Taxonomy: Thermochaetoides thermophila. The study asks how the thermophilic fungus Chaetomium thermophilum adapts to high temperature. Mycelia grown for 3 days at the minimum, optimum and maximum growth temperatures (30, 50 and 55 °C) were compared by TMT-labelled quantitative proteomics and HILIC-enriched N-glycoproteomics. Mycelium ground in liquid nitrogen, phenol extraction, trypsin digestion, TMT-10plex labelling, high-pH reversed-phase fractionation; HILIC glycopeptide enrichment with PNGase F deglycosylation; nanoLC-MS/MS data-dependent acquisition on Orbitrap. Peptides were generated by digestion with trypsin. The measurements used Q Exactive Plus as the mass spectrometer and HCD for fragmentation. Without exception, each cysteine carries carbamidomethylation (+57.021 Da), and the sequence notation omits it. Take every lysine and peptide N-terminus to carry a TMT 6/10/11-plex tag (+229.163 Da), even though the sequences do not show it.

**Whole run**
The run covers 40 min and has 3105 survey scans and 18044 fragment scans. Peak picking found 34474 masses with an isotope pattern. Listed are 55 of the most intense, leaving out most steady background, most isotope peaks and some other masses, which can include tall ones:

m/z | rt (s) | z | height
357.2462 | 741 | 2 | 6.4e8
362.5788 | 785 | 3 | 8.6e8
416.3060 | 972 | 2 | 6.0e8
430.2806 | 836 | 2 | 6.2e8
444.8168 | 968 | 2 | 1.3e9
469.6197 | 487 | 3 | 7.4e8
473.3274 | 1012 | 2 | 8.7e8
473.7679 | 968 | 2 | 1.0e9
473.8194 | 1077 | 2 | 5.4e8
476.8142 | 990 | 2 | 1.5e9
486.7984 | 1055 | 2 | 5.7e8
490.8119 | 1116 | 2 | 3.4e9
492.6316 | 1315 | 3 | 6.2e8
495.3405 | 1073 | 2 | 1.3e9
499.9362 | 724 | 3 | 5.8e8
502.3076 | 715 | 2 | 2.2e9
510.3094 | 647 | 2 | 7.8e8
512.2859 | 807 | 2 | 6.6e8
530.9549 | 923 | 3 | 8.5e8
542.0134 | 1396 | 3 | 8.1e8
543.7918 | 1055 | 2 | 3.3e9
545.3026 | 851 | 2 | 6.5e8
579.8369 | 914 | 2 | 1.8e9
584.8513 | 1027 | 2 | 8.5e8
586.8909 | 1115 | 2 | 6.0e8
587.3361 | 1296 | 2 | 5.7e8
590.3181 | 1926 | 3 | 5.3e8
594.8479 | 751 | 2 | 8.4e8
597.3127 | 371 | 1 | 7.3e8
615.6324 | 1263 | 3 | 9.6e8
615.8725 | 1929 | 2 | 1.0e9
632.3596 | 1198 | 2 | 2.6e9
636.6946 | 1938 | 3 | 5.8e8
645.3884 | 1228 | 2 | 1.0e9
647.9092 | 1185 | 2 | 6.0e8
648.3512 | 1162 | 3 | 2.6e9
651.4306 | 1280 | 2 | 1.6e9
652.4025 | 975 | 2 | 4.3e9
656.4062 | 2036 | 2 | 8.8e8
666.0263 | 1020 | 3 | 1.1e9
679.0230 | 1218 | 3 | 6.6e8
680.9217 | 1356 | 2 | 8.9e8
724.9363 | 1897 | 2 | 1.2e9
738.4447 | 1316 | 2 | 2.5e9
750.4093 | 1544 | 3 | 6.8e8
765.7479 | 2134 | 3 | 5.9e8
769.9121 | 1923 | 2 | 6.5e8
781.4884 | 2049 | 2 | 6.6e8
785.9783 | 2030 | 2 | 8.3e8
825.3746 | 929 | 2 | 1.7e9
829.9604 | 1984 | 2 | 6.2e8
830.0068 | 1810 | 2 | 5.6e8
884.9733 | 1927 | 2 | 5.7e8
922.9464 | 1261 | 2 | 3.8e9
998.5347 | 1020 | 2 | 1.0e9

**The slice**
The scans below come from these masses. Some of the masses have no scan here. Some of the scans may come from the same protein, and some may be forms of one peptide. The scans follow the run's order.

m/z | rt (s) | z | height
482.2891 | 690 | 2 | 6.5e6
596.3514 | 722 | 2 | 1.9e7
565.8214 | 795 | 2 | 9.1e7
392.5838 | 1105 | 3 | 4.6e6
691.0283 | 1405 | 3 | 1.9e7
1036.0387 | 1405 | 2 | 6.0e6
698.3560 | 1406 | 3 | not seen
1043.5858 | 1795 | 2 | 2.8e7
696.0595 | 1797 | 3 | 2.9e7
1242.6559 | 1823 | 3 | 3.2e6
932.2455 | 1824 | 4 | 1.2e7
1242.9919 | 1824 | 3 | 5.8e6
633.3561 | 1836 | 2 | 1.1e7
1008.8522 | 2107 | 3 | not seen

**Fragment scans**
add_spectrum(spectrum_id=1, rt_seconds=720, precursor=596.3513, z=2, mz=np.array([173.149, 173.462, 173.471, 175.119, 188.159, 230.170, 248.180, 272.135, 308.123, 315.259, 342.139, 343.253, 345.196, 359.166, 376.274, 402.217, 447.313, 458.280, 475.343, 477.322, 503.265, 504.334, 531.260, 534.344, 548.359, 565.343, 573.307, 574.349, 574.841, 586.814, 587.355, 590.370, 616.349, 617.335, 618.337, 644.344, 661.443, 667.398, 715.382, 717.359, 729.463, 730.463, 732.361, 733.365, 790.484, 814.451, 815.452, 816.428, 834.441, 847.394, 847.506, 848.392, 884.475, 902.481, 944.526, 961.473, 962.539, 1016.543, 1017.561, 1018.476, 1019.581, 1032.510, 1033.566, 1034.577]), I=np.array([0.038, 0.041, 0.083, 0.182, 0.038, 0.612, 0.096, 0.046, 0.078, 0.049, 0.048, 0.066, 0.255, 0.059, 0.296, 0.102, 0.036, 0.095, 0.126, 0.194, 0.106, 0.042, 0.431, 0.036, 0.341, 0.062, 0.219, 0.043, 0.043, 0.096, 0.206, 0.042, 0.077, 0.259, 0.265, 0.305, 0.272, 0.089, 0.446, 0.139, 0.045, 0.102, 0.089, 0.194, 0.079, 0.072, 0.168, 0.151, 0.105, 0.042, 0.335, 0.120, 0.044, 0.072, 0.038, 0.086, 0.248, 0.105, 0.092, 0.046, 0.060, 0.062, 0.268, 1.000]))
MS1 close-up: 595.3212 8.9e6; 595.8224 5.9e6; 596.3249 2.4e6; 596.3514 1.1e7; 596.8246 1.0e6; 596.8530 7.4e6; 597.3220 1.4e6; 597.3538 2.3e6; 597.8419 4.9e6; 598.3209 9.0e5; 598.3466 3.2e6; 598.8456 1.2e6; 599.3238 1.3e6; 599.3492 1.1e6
Ions assigned:
* 230.170 = cleaved tag
* 715.382 = b5
* 531.260 = b3
* 548.359 = y3
* 847.506 = y6
* 644.344 = b4
* 376.274 = y1
* 661.443 = y4
* 345.196 = b1
* 477.322 = y2
* 816.428 = b6
* 503.265 = a3
* 402.217 = b2
* 790.484 = y5
* 616.349 = a4
Leading candidate: DGEIATK
Estimated confidence: almost certain
Source protein: Exportin-1 C-terminal domain-containing protein (CTHT_0002400, G0RZB7, Chaetomium thermophilum)
Probable second peptide in the scan: IDDAAVSNR, charge 2, m/z 595.32; its peaks: y1 175.119, b2 458.280, b3 573.307, y6 617.335, y7 732.361, b6 814.451, y8 847.394

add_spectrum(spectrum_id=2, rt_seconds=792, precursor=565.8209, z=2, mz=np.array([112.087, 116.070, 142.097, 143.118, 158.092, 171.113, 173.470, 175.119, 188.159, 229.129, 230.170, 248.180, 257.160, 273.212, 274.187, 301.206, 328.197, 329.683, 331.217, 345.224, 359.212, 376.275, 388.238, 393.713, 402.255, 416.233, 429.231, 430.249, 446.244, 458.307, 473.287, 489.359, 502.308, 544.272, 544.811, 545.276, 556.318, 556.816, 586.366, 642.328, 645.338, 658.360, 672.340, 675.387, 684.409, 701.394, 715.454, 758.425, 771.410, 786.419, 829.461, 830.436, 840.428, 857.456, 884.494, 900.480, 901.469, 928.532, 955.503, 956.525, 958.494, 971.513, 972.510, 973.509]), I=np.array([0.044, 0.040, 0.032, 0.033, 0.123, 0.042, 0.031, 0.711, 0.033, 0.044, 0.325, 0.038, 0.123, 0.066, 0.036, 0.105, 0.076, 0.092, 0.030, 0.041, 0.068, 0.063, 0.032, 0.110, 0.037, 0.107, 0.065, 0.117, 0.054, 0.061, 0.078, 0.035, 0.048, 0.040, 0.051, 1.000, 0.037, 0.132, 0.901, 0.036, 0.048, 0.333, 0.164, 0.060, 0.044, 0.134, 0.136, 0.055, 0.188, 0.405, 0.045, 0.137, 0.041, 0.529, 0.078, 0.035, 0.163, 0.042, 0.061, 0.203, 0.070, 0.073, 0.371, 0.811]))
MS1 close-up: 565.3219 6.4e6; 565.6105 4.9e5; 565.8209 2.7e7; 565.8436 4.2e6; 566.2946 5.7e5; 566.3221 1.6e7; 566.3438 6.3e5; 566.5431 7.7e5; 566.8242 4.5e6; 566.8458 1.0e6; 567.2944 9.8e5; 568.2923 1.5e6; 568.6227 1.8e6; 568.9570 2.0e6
Ions assigned:
* 545.276 = b3
* 586.366 = y5
* 175.119 = y1
* 857.456 = b6
* 786.419 = b5
* 658.360 = b4
* 230.170 = cleaved tag
* 956.525 = b7
* 830.436 = y7
* 701.394 = y6
* 556.816 = precursor-H2O++
* 158.092 = y1-NH3
* 257.160 = y2-NH3
* 430.249 = b2
* 301.206 = b1
* 473.287 = y4
* 328.197 = y3-NH3
* 273.212 = a1
* 758.425 = a5
* 829.461 = a6
* 112.087 = immonium R-NH3
* 928.532 = a7
* 171.113 = internal AV
* 840.428 = b6-NH3
* 345.224 = y3
* 402.255 = a2
* 274.187 = y2
* 143.118 = internal AV-CO
Leading candidate: AEDLQAVR
Estimated confidence: almost certain
Source protein: Exportin-1 C-terminal domain-containing protein (CTHT_0002400, G0RZB7, Chaetomium thermophilum)
Probable second peptide in the scan: ESPEVLAR, charge 2, m/z 565.32; its peaks: b2 446.244, y4 458.307, b4 672.340, b5 771.410, b6 884.494

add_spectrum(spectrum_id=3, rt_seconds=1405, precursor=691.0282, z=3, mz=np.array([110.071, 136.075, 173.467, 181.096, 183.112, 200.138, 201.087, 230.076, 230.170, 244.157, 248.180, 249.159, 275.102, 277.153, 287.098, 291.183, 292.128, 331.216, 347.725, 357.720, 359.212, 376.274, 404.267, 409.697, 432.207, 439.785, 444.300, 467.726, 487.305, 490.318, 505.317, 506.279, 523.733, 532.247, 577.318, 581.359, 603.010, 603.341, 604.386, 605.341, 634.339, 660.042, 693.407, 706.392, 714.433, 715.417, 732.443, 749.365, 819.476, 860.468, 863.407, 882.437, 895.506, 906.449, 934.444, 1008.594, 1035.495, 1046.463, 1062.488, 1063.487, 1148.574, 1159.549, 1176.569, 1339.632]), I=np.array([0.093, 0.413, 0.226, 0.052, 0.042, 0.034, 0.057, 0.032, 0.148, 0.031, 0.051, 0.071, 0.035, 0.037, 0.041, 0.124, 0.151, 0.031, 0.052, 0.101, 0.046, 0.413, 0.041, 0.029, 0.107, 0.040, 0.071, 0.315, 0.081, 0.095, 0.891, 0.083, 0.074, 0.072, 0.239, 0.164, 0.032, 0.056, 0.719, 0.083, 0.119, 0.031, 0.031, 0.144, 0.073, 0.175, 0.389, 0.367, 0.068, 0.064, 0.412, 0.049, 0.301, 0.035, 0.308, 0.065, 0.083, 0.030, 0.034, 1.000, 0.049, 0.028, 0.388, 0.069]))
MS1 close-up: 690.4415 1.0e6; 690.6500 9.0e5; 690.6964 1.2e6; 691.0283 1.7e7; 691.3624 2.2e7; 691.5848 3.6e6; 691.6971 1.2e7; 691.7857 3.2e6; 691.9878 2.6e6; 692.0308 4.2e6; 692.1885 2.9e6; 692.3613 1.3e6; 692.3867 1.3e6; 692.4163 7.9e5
Ions assigned:
* 1063.487 = b8
* 505.317 = y2
* 604.386 = y3
* 136.075 = immonium Y
* 376.274 = y1
* 863.407 = b6
* 732.443 = y4
* 1176.569 = b9
* 749.365 = b5
* 934.444 = b7
* 895.506 = y5
* 577.318 = b3
* 715.417 = y4-NH3
* 292.128 = internal YQ
* 230.170 = cleaved tag
* 634.339 = b4
* 357.720 = y4-H2O++
* 1035.495 = a8
* 506.279 = b2
* 487.305 = y2-H2O
* 714.433 = y4-H2O
* 249.159 = internal LY-CO
* 1339.632 = b10
* 1008.594 = y6
* 201.087 = internal AE
* 1148.574 = a9
* 359.212 = b1
* 287.098 = internal GDN
* 277.153 = internal LY
* 906.449 = a7
* 230.076 = internal DN
* 244.157 = y2-H2O++
* 331.216 = a1
* 1046.463 = b8-NH3
* 1159.549 = b9-NH3
Leading candidate: EFAGDNAELYQVEK
Estimated confidence: almost certain
Source protein: Exportin-1 C-terminal domain-containing protein (CTHT_0002400, G0RZB7, Chaetomium thermophilum)

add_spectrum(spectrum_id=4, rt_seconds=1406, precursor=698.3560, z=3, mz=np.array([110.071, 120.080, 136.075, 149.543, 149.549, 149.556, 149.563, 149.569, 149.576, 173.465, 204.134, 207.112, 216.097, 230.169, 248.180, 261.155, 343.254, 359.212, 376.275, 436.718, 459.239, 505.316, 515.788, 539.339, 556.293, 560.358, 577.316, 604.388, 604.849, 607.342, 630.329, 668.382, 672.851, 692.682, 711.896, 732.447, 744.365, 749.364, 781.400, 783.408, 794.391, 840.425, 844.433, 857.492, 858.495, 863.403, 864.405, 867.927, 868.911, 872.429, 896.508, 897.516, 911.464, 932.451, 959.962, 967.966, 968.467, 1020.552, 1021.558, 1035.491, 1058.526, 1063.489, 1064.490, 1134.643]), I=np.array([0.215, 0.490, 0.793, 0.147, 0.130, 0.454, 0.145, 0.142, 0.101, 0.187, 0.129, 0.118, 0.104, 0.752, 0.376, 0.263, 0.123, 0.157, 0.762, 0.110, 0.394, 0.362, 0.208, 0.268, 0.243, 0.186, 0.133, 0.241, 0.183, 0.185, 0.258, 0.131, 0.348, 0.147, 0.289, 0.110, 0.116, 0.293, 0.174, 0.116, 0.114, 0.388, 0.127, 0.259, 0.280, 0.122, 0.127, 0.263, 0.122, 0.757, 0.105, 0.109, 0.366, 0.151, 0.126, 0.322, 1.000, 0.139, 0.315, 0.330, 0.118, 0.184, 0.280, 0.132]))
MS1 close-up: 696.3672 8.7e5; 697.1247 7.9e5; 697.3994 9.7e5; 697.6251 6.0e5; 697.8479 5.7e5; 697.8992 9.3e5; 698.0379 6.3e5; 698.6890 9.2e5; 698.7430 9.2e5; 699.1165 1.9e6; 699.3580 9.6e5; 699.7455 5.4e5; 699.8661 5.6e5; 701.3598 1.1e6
Ions assigned: no ion series assigned
Leading candidate: not identified

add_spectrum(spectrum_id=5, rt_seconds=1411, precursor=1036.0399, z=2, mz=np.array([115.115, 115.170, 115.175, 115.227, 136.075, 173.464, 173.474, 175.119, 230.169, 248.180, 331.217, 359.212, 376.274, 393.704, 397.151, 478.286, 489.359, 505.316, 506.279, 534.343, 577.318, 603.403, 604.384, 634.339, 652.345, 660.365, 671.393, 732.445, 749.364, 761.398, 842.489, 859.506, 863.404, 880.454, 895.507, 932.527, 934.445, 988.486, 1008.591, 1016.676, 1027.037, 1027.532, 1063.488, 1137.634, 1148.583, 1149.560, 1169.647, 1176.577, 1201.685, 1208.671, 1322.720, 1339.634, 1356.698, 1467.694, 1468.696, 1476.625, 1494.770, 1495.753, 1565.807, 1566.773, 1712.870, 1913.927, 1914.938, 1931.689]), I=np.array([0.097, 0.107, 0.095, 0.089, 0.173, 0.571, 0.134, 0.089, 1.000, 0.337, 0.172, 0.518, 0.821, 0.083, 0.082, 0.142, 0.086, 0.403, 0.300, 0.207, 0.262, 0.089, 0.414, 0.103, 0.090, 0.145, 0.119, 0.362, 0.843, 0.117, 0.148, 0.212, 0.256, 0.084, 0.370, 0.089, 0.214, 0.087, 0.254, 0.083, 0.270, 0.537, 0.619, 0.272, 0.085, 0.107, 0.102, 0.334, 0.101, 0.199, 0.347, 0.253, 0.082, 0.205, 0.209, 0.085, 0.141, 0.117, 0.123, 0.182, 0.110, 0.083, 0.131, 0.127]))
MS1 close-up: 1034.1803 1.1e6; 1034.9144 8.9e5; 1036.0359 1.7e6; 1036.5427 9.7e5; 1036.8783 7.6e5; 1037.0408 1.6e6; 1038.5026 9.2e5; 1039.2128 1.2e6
The same neutral mass as scan 3, in a different charge state and at about the same time. The peaks in common include that scan's b9, b10, y1, y2, y3, y4, y5 and y6.
Ions assigned:
* 230.169 = cleaved tag
* 749.364 = b5
* 376.274 = y1
* 1063.488 = b8
* 1027.532 = precursor-NH3++
* 359.212 = b1
* 604.384 = y3
* 505.316 = y2
* 895.507 = y5
* 732.445 = y4
* 1322.720 = y9
* 1176.577 = b9
* 506.279 = b2
* 1137.634 = y7
* 1027.037 = precursor-H2O++
* 577.318 = b3
* 863.404 = b6
* 1008.591 = y6
* 1339.634 = b10
* 934.445 = b7
* 1468.696 = b11 M+1
* 1467.694 = b11
* 1208.671 = y8
* 1566.773 = b12
* 136.075 = immonium Y
* 331.217 = a1
* 478.286 = a2
* 1494.770 = y11
* 1565.807 = y12
* 1712.870 = y13
* 634.339 = b4
* 1148.583 = a9
Leading candidate: EFAGDNAELYQVEK
Estimated confidence: almost certain
Source protein: Exportin-1 C-terminal domain-containing protein (CTHT_0002400, G0RZB7, Chaetomium thermophilum)

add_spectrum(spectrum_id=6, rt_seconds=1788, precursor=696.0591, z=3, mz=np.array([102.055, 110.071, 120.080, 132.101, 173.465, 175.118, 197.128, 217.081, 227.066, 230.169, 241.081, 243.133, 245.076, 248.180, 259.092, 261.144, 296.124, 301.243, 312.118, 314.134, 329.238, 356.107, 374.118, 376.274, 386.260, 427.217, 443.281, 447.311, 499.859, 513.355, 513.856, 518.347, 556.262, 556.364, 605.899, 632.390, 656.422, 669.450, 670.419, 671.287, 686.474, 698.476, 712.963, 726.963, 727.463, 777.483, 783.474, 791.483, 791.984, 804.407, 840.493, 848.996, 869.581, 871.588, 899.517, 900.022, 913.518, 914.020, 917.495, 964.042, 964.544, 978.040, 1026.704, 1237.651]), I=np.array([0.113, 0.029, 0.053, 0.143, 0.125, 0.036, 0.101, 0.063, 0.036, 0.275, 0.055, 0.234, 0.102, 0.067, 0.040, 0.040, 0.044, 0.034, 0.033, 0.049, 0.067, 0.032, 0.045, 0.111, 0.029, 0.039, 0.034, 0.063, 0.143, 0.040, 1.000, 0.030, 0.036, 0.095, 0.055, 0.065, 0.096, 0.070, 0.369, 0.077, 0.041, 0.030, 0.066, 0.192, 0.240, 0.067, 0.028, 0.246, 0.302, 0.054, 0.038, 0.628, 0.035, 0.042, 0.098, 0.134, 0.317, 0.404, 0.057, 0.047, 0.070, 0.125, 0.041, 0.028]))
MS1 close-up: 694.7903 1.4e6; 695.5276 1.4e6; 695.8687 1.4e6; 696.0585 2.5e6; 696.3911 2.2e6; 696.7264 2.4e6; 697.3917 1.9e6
Ions assigned:
* 513.856 = b6++
* 848.996 = b12++
* 914.020 = b13++ M+1
* 670.419 = b9++
* 913.518 = b13++
* 791.984 = b11++ M+1
* 230.169 = cleaved tag
* 791.483 = b11++
* 727.463 = b10++ M+1
* 243.133 = y2-H2O
* 726.963 = b10++
* 132.101 = y1
* 978.040 = b14++
* 102.055 = immonium E
* 245.076 = internal ED
* 556.364 = b4
* 671.287 = internal PSELED
* 669.450 = b5
* 329.238 = b1
* 217.081 = internal SE
* 605.899 = b8++
* 241.081 = internal EE-H2O
* 314.134 = internal PSE
* 374.118 = internal EDE
* 296.124 = internal PSE-H2O
* 1026.704 = b6
* 261.144 = y2
* 259.092 = internal EE
* 427.217 = internal PSEL
* 227.066 = internal ED-H2O
* 556.262 = internal PSELE
* 301.243 = a1
* 443.281 = b3
* 356.107 = internal EDE-H2O
* 386.260 = b2
Leading candidate: VGGLLKPSELEDEEL
Estimated confidence: almost certain
Source protein: Exportin-1 C-terminal domain-containing protein (CTHT_0002400, G0RZB7, Chaetomium thermophilum)

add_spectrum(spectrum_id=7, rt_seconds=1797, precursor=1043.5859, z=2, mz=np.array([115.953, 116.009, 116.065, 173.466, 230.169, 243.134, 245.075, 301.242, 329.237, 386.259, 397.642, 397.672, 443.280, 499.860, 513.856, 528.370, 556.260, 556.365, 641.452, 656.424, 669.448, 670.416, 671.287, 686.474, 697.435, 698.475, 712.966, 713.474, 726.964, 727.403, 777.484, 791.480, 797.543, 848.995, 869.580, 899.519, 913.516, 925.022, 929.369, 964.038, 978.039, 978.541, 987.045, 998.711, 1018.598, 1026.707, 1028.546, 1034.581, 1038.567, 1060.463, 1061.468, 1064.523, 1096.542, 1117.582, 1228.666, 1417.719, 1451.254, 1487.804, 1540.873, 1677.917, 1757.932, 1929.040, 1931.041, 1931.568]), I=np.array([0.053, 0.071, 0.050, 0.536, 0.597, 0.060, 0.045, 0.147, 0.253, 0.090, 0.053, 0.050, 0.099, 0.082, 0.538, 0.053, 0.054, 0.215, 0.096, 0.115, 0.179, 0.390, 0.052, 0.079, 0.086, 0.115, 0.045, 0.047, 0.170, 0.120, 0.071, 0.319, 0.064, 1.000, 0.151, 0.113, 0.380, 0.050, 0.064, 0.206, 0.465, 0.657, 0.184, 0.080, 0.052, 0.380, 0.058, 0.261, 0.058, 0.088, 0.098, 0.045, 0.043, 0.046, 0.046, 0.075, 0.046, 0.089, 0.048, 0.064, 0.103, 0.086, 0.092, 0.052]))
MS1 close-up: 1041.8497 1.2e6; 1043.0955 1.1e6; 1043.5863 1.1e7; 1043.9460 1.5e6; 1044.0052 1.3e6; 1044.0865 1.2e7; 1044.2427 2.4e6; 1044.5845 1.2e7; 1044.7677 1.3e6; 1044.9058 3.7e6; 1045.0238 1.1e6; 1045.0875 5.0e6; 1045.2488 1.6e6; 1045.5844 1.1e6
The same neutral mass as scan 6, in a different charge state and at about the same time. Recurring here: scan 6's b5, b6, b9++, b10++, b11++, b12++, b13++ and b14++.
Ions assigned:
* 848.995 = b12++
* 978.541 = b14++ M+1
* 230.169 = cleaved tag
* 978.039 = b14++
* 670.416 = b9++
* 1026.707 = b6
* 913.516 = b13++
* 791.480 = b11++
* 1034.581 = precursor-H2O++
* 329.237 = b1
* 556.365 = b4
* 669.448 = b5
* 726.964 = b10++
* 301.242 = a1
* 1757.932 = y14
* 443.280 = b3
* 1061.468 = y9 M+1
* 641.452 = a5
* 386.259 = b2
* 1060.463 = y9
* 998.711 = a6
* 1417.719 = y10
* 243.134 = y2-H2O
* 556.260 = internal PSELE
* 528.370 = a4
* 671.287 = internal PSELED
* 245.075 = internal ED
Leading candidate: VGGLLKPSELEDEEL
Estimated confidence: almost certain
Source protein: Exportin-1 C-terminal domain-containing protein (CTHT_0002400, G0RZB7, Chaetomium thermophilum)

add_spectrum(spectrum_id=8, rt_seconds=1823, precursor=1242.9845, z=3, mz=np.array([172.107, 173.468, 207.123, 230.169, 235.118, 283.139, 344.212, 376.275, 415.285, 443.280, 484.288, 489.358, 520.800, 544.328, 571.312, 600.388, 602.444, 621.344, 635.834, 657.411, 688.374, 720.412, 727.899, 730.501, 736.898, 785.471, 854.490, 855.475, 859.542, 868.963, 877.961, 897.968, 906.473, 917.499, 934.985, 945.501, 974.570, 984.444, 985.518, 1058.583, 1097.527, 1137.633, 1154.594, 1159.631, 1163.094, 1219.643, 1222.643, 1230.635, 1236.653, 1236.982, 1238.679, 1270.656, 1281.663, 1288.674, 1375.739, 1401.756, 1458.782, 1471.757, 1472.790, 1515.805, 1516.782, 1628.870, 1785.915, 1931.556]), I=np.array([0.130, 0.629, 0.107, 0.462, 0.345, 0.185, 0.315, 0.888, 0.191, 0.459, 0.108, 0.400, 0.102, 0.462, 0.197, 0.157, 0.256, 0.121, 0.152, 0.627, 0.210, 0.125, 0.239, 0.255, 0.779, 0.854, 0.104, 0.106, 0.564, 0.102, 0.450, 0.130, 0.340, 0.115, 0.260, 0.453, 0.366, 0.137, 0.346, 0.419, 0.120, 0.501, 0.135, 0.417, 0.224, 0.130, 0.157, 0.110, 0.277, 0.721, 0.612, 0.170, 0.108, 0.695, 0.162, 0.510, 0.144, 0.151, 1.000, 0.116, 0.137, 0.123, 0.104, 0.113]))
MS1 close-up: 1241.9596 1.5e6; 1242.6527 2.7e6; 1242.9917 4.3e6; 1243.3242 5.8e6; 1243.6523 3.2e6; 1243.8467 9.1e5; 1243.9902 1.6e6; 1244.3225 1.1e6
Ions assigned:
* 1472.790 = y10
* 376.275 = y1
* 785.471 = b5
* 736.898 = y10++
* 1236.982 = precursor-NH3+++
* 1288.674 = b9
* 657.411 = b4
* 1238.679 = y8
* 859.542 = y5
* 1401.756 = b10
* 1137.633 = y7
* 230.169 = cleaved tag
* 544.328 = b3
* 443.280 = b2
* 945.501 = b6
* 877.961 = y13++
* 1058.583 = b7
* 1159.631 = b8
* 489.358 = y2
* 974.570 = y6
* 985.518 = y16++
* 235.118 = internal PH
* 906.473 = y14++
* 344.212 = b1
* 1236.653 = precursor-H2O+++
* 934.985 = y15++
* 602.444 = y3
* 730.501 = y4
* 727.899 = y10-H2O++
* 1163.094 = y20++
* 688.374 = y9++
* 415.285 = a2
* 283.139 = internal PGQ
* 1270.656 = b9-H2O
* 1375.739 = y9
* 1458.782 = b11
* 1154.594 = y20-NH3++
* 897.968 = y14-NH3++
* 1219.643 = y21++
* 1628.870 = b13
* 1515.805 = b12
* 917.499 = a6
* 207.123 = internal PH-CO
* 868.963 = y13-H2O++
Leading candidate: NVTLQCLTEIGGLQTGGPGQPHTYDEQLIK via the M+1 peak
Estimated confidence: almost certain
Source protein: Exportin-1 C-terminal domain-containing protein (CTHT_0002400, G0RZB7, Chaetomium thermophilum)

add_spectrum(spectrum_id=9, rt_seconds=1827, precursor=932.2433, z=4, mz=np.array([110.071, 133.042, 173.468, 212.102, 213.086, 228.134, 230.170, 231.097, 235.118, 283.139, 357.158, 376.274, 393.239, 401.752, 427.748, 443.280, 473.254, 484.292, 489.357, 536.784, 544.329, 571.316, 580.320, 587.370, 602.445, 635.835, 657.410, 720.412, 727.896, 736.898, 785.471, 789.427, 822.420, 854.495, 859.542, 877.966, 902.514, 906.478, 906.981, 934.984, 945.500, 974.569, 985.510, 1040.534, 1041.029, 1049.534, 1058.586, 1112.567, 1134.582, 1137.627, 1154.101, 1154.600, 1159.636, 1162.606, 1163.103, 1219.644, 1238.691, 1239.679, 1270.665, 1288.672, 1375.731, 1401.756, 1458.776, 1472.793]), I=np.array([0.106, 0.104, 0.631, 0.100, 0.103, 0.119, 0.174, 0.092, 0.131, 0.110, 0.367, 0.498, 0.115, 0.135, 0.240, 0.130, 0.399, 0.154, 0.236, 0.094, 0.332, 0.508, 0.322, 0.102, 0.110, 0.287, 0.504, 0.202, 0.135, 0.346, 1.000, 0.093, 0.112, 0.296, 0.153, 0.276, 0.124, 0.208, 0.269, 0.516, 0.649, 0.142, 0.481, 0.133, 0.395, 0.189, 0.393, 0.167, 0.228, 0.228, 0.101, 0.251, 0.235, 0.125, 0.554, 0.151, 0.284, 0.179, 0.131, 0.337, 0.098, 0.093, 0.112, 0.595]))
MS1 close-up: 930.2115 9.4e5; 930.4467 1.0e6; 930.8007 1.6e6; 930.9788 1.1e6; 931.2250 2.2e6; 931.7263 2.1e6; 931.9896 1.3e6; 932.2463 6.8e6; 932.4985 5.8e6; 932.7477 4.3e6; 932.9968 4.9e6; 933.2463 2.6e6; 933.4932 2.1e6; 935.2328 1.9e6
Ions assigned:
* 785.471 = b5
* 945.500 = b6
* 1472.793 = y10
* 1163.103 = y20++
* 934.984 = y15++
* 657.410 = b4
* 376.274 = y1
* 985.510 = y16++
* 1041.029 = y17-NH3++
* 1058.586 = b7
* 736.898 = y10++
* 1288.672 = b9
* 544.329 = b3
* 1238.691 = y8
* 877.966 = y13++
* 906.981 = y14++ M+1
* 1154.600 = y20-NH3++
* 489.357 = y2
* 1159.636 = b8
* 1134.582 = y19++
* 1137.627 = y7
* 906.478 = y14++
* 1049.534 = y17++
* 230.170 = cleaved tag
* 859.542 = y5
* 1219.644 = y21++
* 974.569 = y6
* 727.896 = y10-H2O++
* 1040.534 = y17-H2O++
* 1270.665 = b9-H2O
* 235.118 = internal PH
* 443.280 = b2
* 228.134 = internal IGG
* 1458.776 = b11
* 283.139 = internal PGQ
* 602.445 = y3
* 110.071 = immonium H
* 133.042 = immonium C(cam)
* 213.086 = internal TE-H2O
* 1154.101 = y20-H2O++
* 212.102 = internal GGP
* 1375.731 = y9
* 1401.756 = b10
* 231.097 = internal TE
Leading candidate: NVTLQCLTEIGGLQTGGPGQPHTYDEQLIK
Estimated confidence: almost certain
Source protein: Exportin-1 C-terminal domain-containing protein (CTHT_0002400, G0RZB7, Chaetomium thermophilum)

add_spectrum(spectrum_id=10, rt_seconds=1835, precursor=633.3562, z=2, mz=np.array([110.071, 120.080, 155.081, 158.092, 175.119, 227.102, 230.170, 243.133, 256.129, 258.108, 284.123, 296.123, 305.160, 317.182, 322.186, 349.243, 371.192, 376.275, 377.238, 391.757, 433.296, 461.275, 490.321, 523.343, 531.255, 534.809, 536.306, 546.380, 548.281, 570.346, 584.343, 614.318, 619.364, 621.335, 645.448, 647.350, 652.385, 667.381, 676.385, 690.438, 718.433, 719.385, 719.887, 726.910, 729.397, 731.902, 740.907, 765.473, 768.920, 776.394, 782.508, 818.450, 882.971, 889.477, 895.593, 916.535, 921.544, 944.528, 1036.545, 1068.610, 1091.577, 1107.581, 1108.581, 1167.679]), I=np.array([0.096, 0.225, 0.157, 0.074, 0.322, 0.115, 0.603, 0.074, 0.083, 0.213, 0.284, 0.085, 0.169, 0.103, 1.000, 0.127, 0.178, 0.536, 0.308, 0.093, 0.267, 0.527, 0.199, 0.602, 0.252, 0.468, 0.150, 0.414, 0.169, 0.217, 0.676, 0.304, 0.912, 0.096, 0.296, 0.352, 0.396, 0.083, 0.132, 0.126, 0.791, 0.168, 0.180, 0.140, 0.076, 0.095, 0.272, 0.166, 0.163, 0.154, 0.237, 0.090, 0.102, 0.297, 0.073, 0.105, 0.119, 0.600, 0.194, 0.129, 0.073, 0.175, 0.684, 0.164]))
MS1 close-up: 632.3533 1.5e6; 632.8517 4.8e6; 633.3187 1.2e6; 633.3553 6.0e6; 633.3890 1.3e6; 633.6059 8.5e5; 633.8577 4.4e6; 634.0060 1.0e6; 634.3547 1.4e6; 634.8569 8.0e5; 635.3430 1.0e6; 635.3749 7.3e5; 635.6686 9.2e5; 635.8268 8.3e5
Ions assigned:
* 322.186 = y2
* 619.364 = b3
* 718.433 = b4
* 230.170 = cleaved tag
* 944.528 = b6
* 647.350 = y5
* 175.119 = y1
* 377.238 = b1
* 889.477 = y7
* 531.255 = y4-NH3
* 120.080 = immonium F
* 490.321 = b2
* 305.160 = y2-NH3
* 548.281 = y4
* 776.394 = y6
* 349.243 = a1
* 690.438 = a4
* 916.535 = a6
* 158.092 = y1-NH3
Leading candidate: FLEVPEFR
Estimated confidence: almost certain
Source protein: Exportin-1 C-terminal domain-containing protein (CTHT_0002400, G0RZB7, Chaetomium thermophilum)

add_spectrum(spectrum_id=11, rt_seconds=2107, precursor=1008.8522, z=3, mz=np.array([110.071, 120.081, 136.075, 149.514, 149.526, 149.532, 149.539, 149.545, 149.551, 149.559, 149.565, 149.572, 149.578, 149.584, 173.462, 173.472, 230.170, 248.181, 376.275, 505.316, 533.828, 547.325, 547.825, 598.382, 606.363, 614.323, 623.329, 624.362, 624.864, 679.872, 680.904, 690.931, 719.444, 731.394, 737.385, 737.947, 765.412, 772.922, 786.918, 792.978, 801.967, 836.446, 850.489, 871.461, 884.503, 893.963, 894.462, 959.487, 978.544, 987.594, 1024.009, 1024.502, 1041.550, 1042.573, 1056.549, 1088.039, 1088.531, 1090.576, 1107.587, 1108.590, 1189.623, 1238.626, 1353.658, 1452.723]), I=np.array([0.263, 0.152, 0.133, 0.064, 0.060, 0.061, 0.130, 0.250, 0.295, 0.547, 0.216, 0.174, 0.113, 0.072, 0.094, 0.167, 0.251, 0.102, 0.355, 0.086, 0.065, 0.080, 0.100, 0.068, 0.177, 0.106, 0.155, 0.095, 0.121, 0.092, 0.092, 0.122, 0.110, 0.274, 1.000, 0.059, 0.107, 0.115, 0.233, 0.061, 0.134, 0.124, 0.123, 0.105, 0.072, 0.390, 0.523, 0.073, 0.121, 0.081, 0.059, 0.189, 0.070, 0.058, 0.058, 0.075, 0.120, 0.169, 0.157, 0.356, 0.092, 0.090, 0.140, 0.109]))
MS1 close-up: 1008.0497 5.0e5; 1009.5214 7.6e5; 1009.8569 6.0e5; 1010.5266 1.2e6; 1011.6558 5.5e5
Ions assigned:
* 737.385 = b10++
* 894.462 = b5
* 893.963 = b13++
* 1108.590 = b7
* 376.275 = y1
* 731.394 = b4
* 110.071 = immonium H
* 230.170 = cleaved tag
* 786.918 = b11++
* 606.363 = y3
* 1090.576 = b7-H2O
* 1107.587 = y7
* 623.329 = b8++
* 1353.658 = y9
* 136.075 = immonium Y
* 836.446 = b12++
* 850.489 = y5
* 978.544 = y6
* 1452.723 = y10
* 614.323 = b3-H2O
* 679.872 = b9++
* 1238.626 = y8
* 505.316 = y2
* 1088.039 = b16++
* 959.487 = b14++
* 1024.009 = b15++
Leading candidate: ECLVYLTHLDVVDMEQIMTEK
Estimated confidence: almost certain
Source protein: Exportin-1 C-terminal domain-containing protein (CTHT_0002400, G0RZB7, Chaetomium thermophilum)

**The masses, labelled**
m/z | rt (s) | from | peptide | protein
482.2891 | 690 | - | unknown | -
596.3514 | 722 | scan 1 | DGEIATK | Exportin-1 C-terminal domain-containing protein (G0RZB7)
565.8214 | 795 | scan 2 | AEDLQAVR | Exportin-1 C-terminal domain-containing protein (G0RZB7)
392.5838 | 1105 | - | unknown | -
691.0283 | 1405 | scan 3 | EFAGDNAELYQVEK | Exportin-1 C-terminal domain-containing protein (G0RZB7)
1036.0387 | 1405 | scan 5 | EFAGDNAELYQVEK | Exportin-1 C-terminal domain-containing protein (G0RZB7)
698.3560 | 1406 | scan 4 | unknown | -
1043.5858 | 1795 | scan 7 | VGGLLKPSELEDEEL | Exportin-1 C-terminal domain-containing protein (G0RZB7)
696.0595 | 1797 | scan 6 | VGGLLKPSELEDEEL | Exportin-1 C-terminal domain-containing protein (G0RZB7)
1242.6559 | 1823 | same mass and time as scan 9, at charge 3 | NVTLQCLTEIGGLQTGGPGQPHTYDEQLIK | Exportin-1 C-terminal domain-containing protein (G0RZB7)
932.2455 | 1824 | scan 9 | NVTLQCLTEIGGLQTGGPGQPHTYDEQLIK | Exportin-1 C-terminal domain-containing protein (G0RZB7)
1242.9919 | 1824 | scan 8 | NVTLQCLTEIGGLQTGGPGQPHTYDEQLIK via the M+1 peak | Exportin-1 C-terminal domain-containing protein (G0RZB7)
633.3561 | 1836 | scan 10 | FLEVPEFR | Exportin-1 C-terminal domain-containing protein (G0RZB7)
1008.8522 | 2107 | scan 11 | ECLVYLTHLDVVDMEQIMTEK | Exportin-1 C-terminal domain-containing protein (G0RZB7)

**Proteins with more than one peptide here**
- Scans 1, 2, 3, 5, 6, 7, 8, 9, 10 and 11: 7 peptides of Exportin-1 C-terminal domain-containing protein (CTHT_0002400, G0RZB7, Chaetomium thermophilum). These scans cover residues 200-237, 422-442, 698-704, 729-736, 998-1011 and 1029-1043 of its 1043 residues.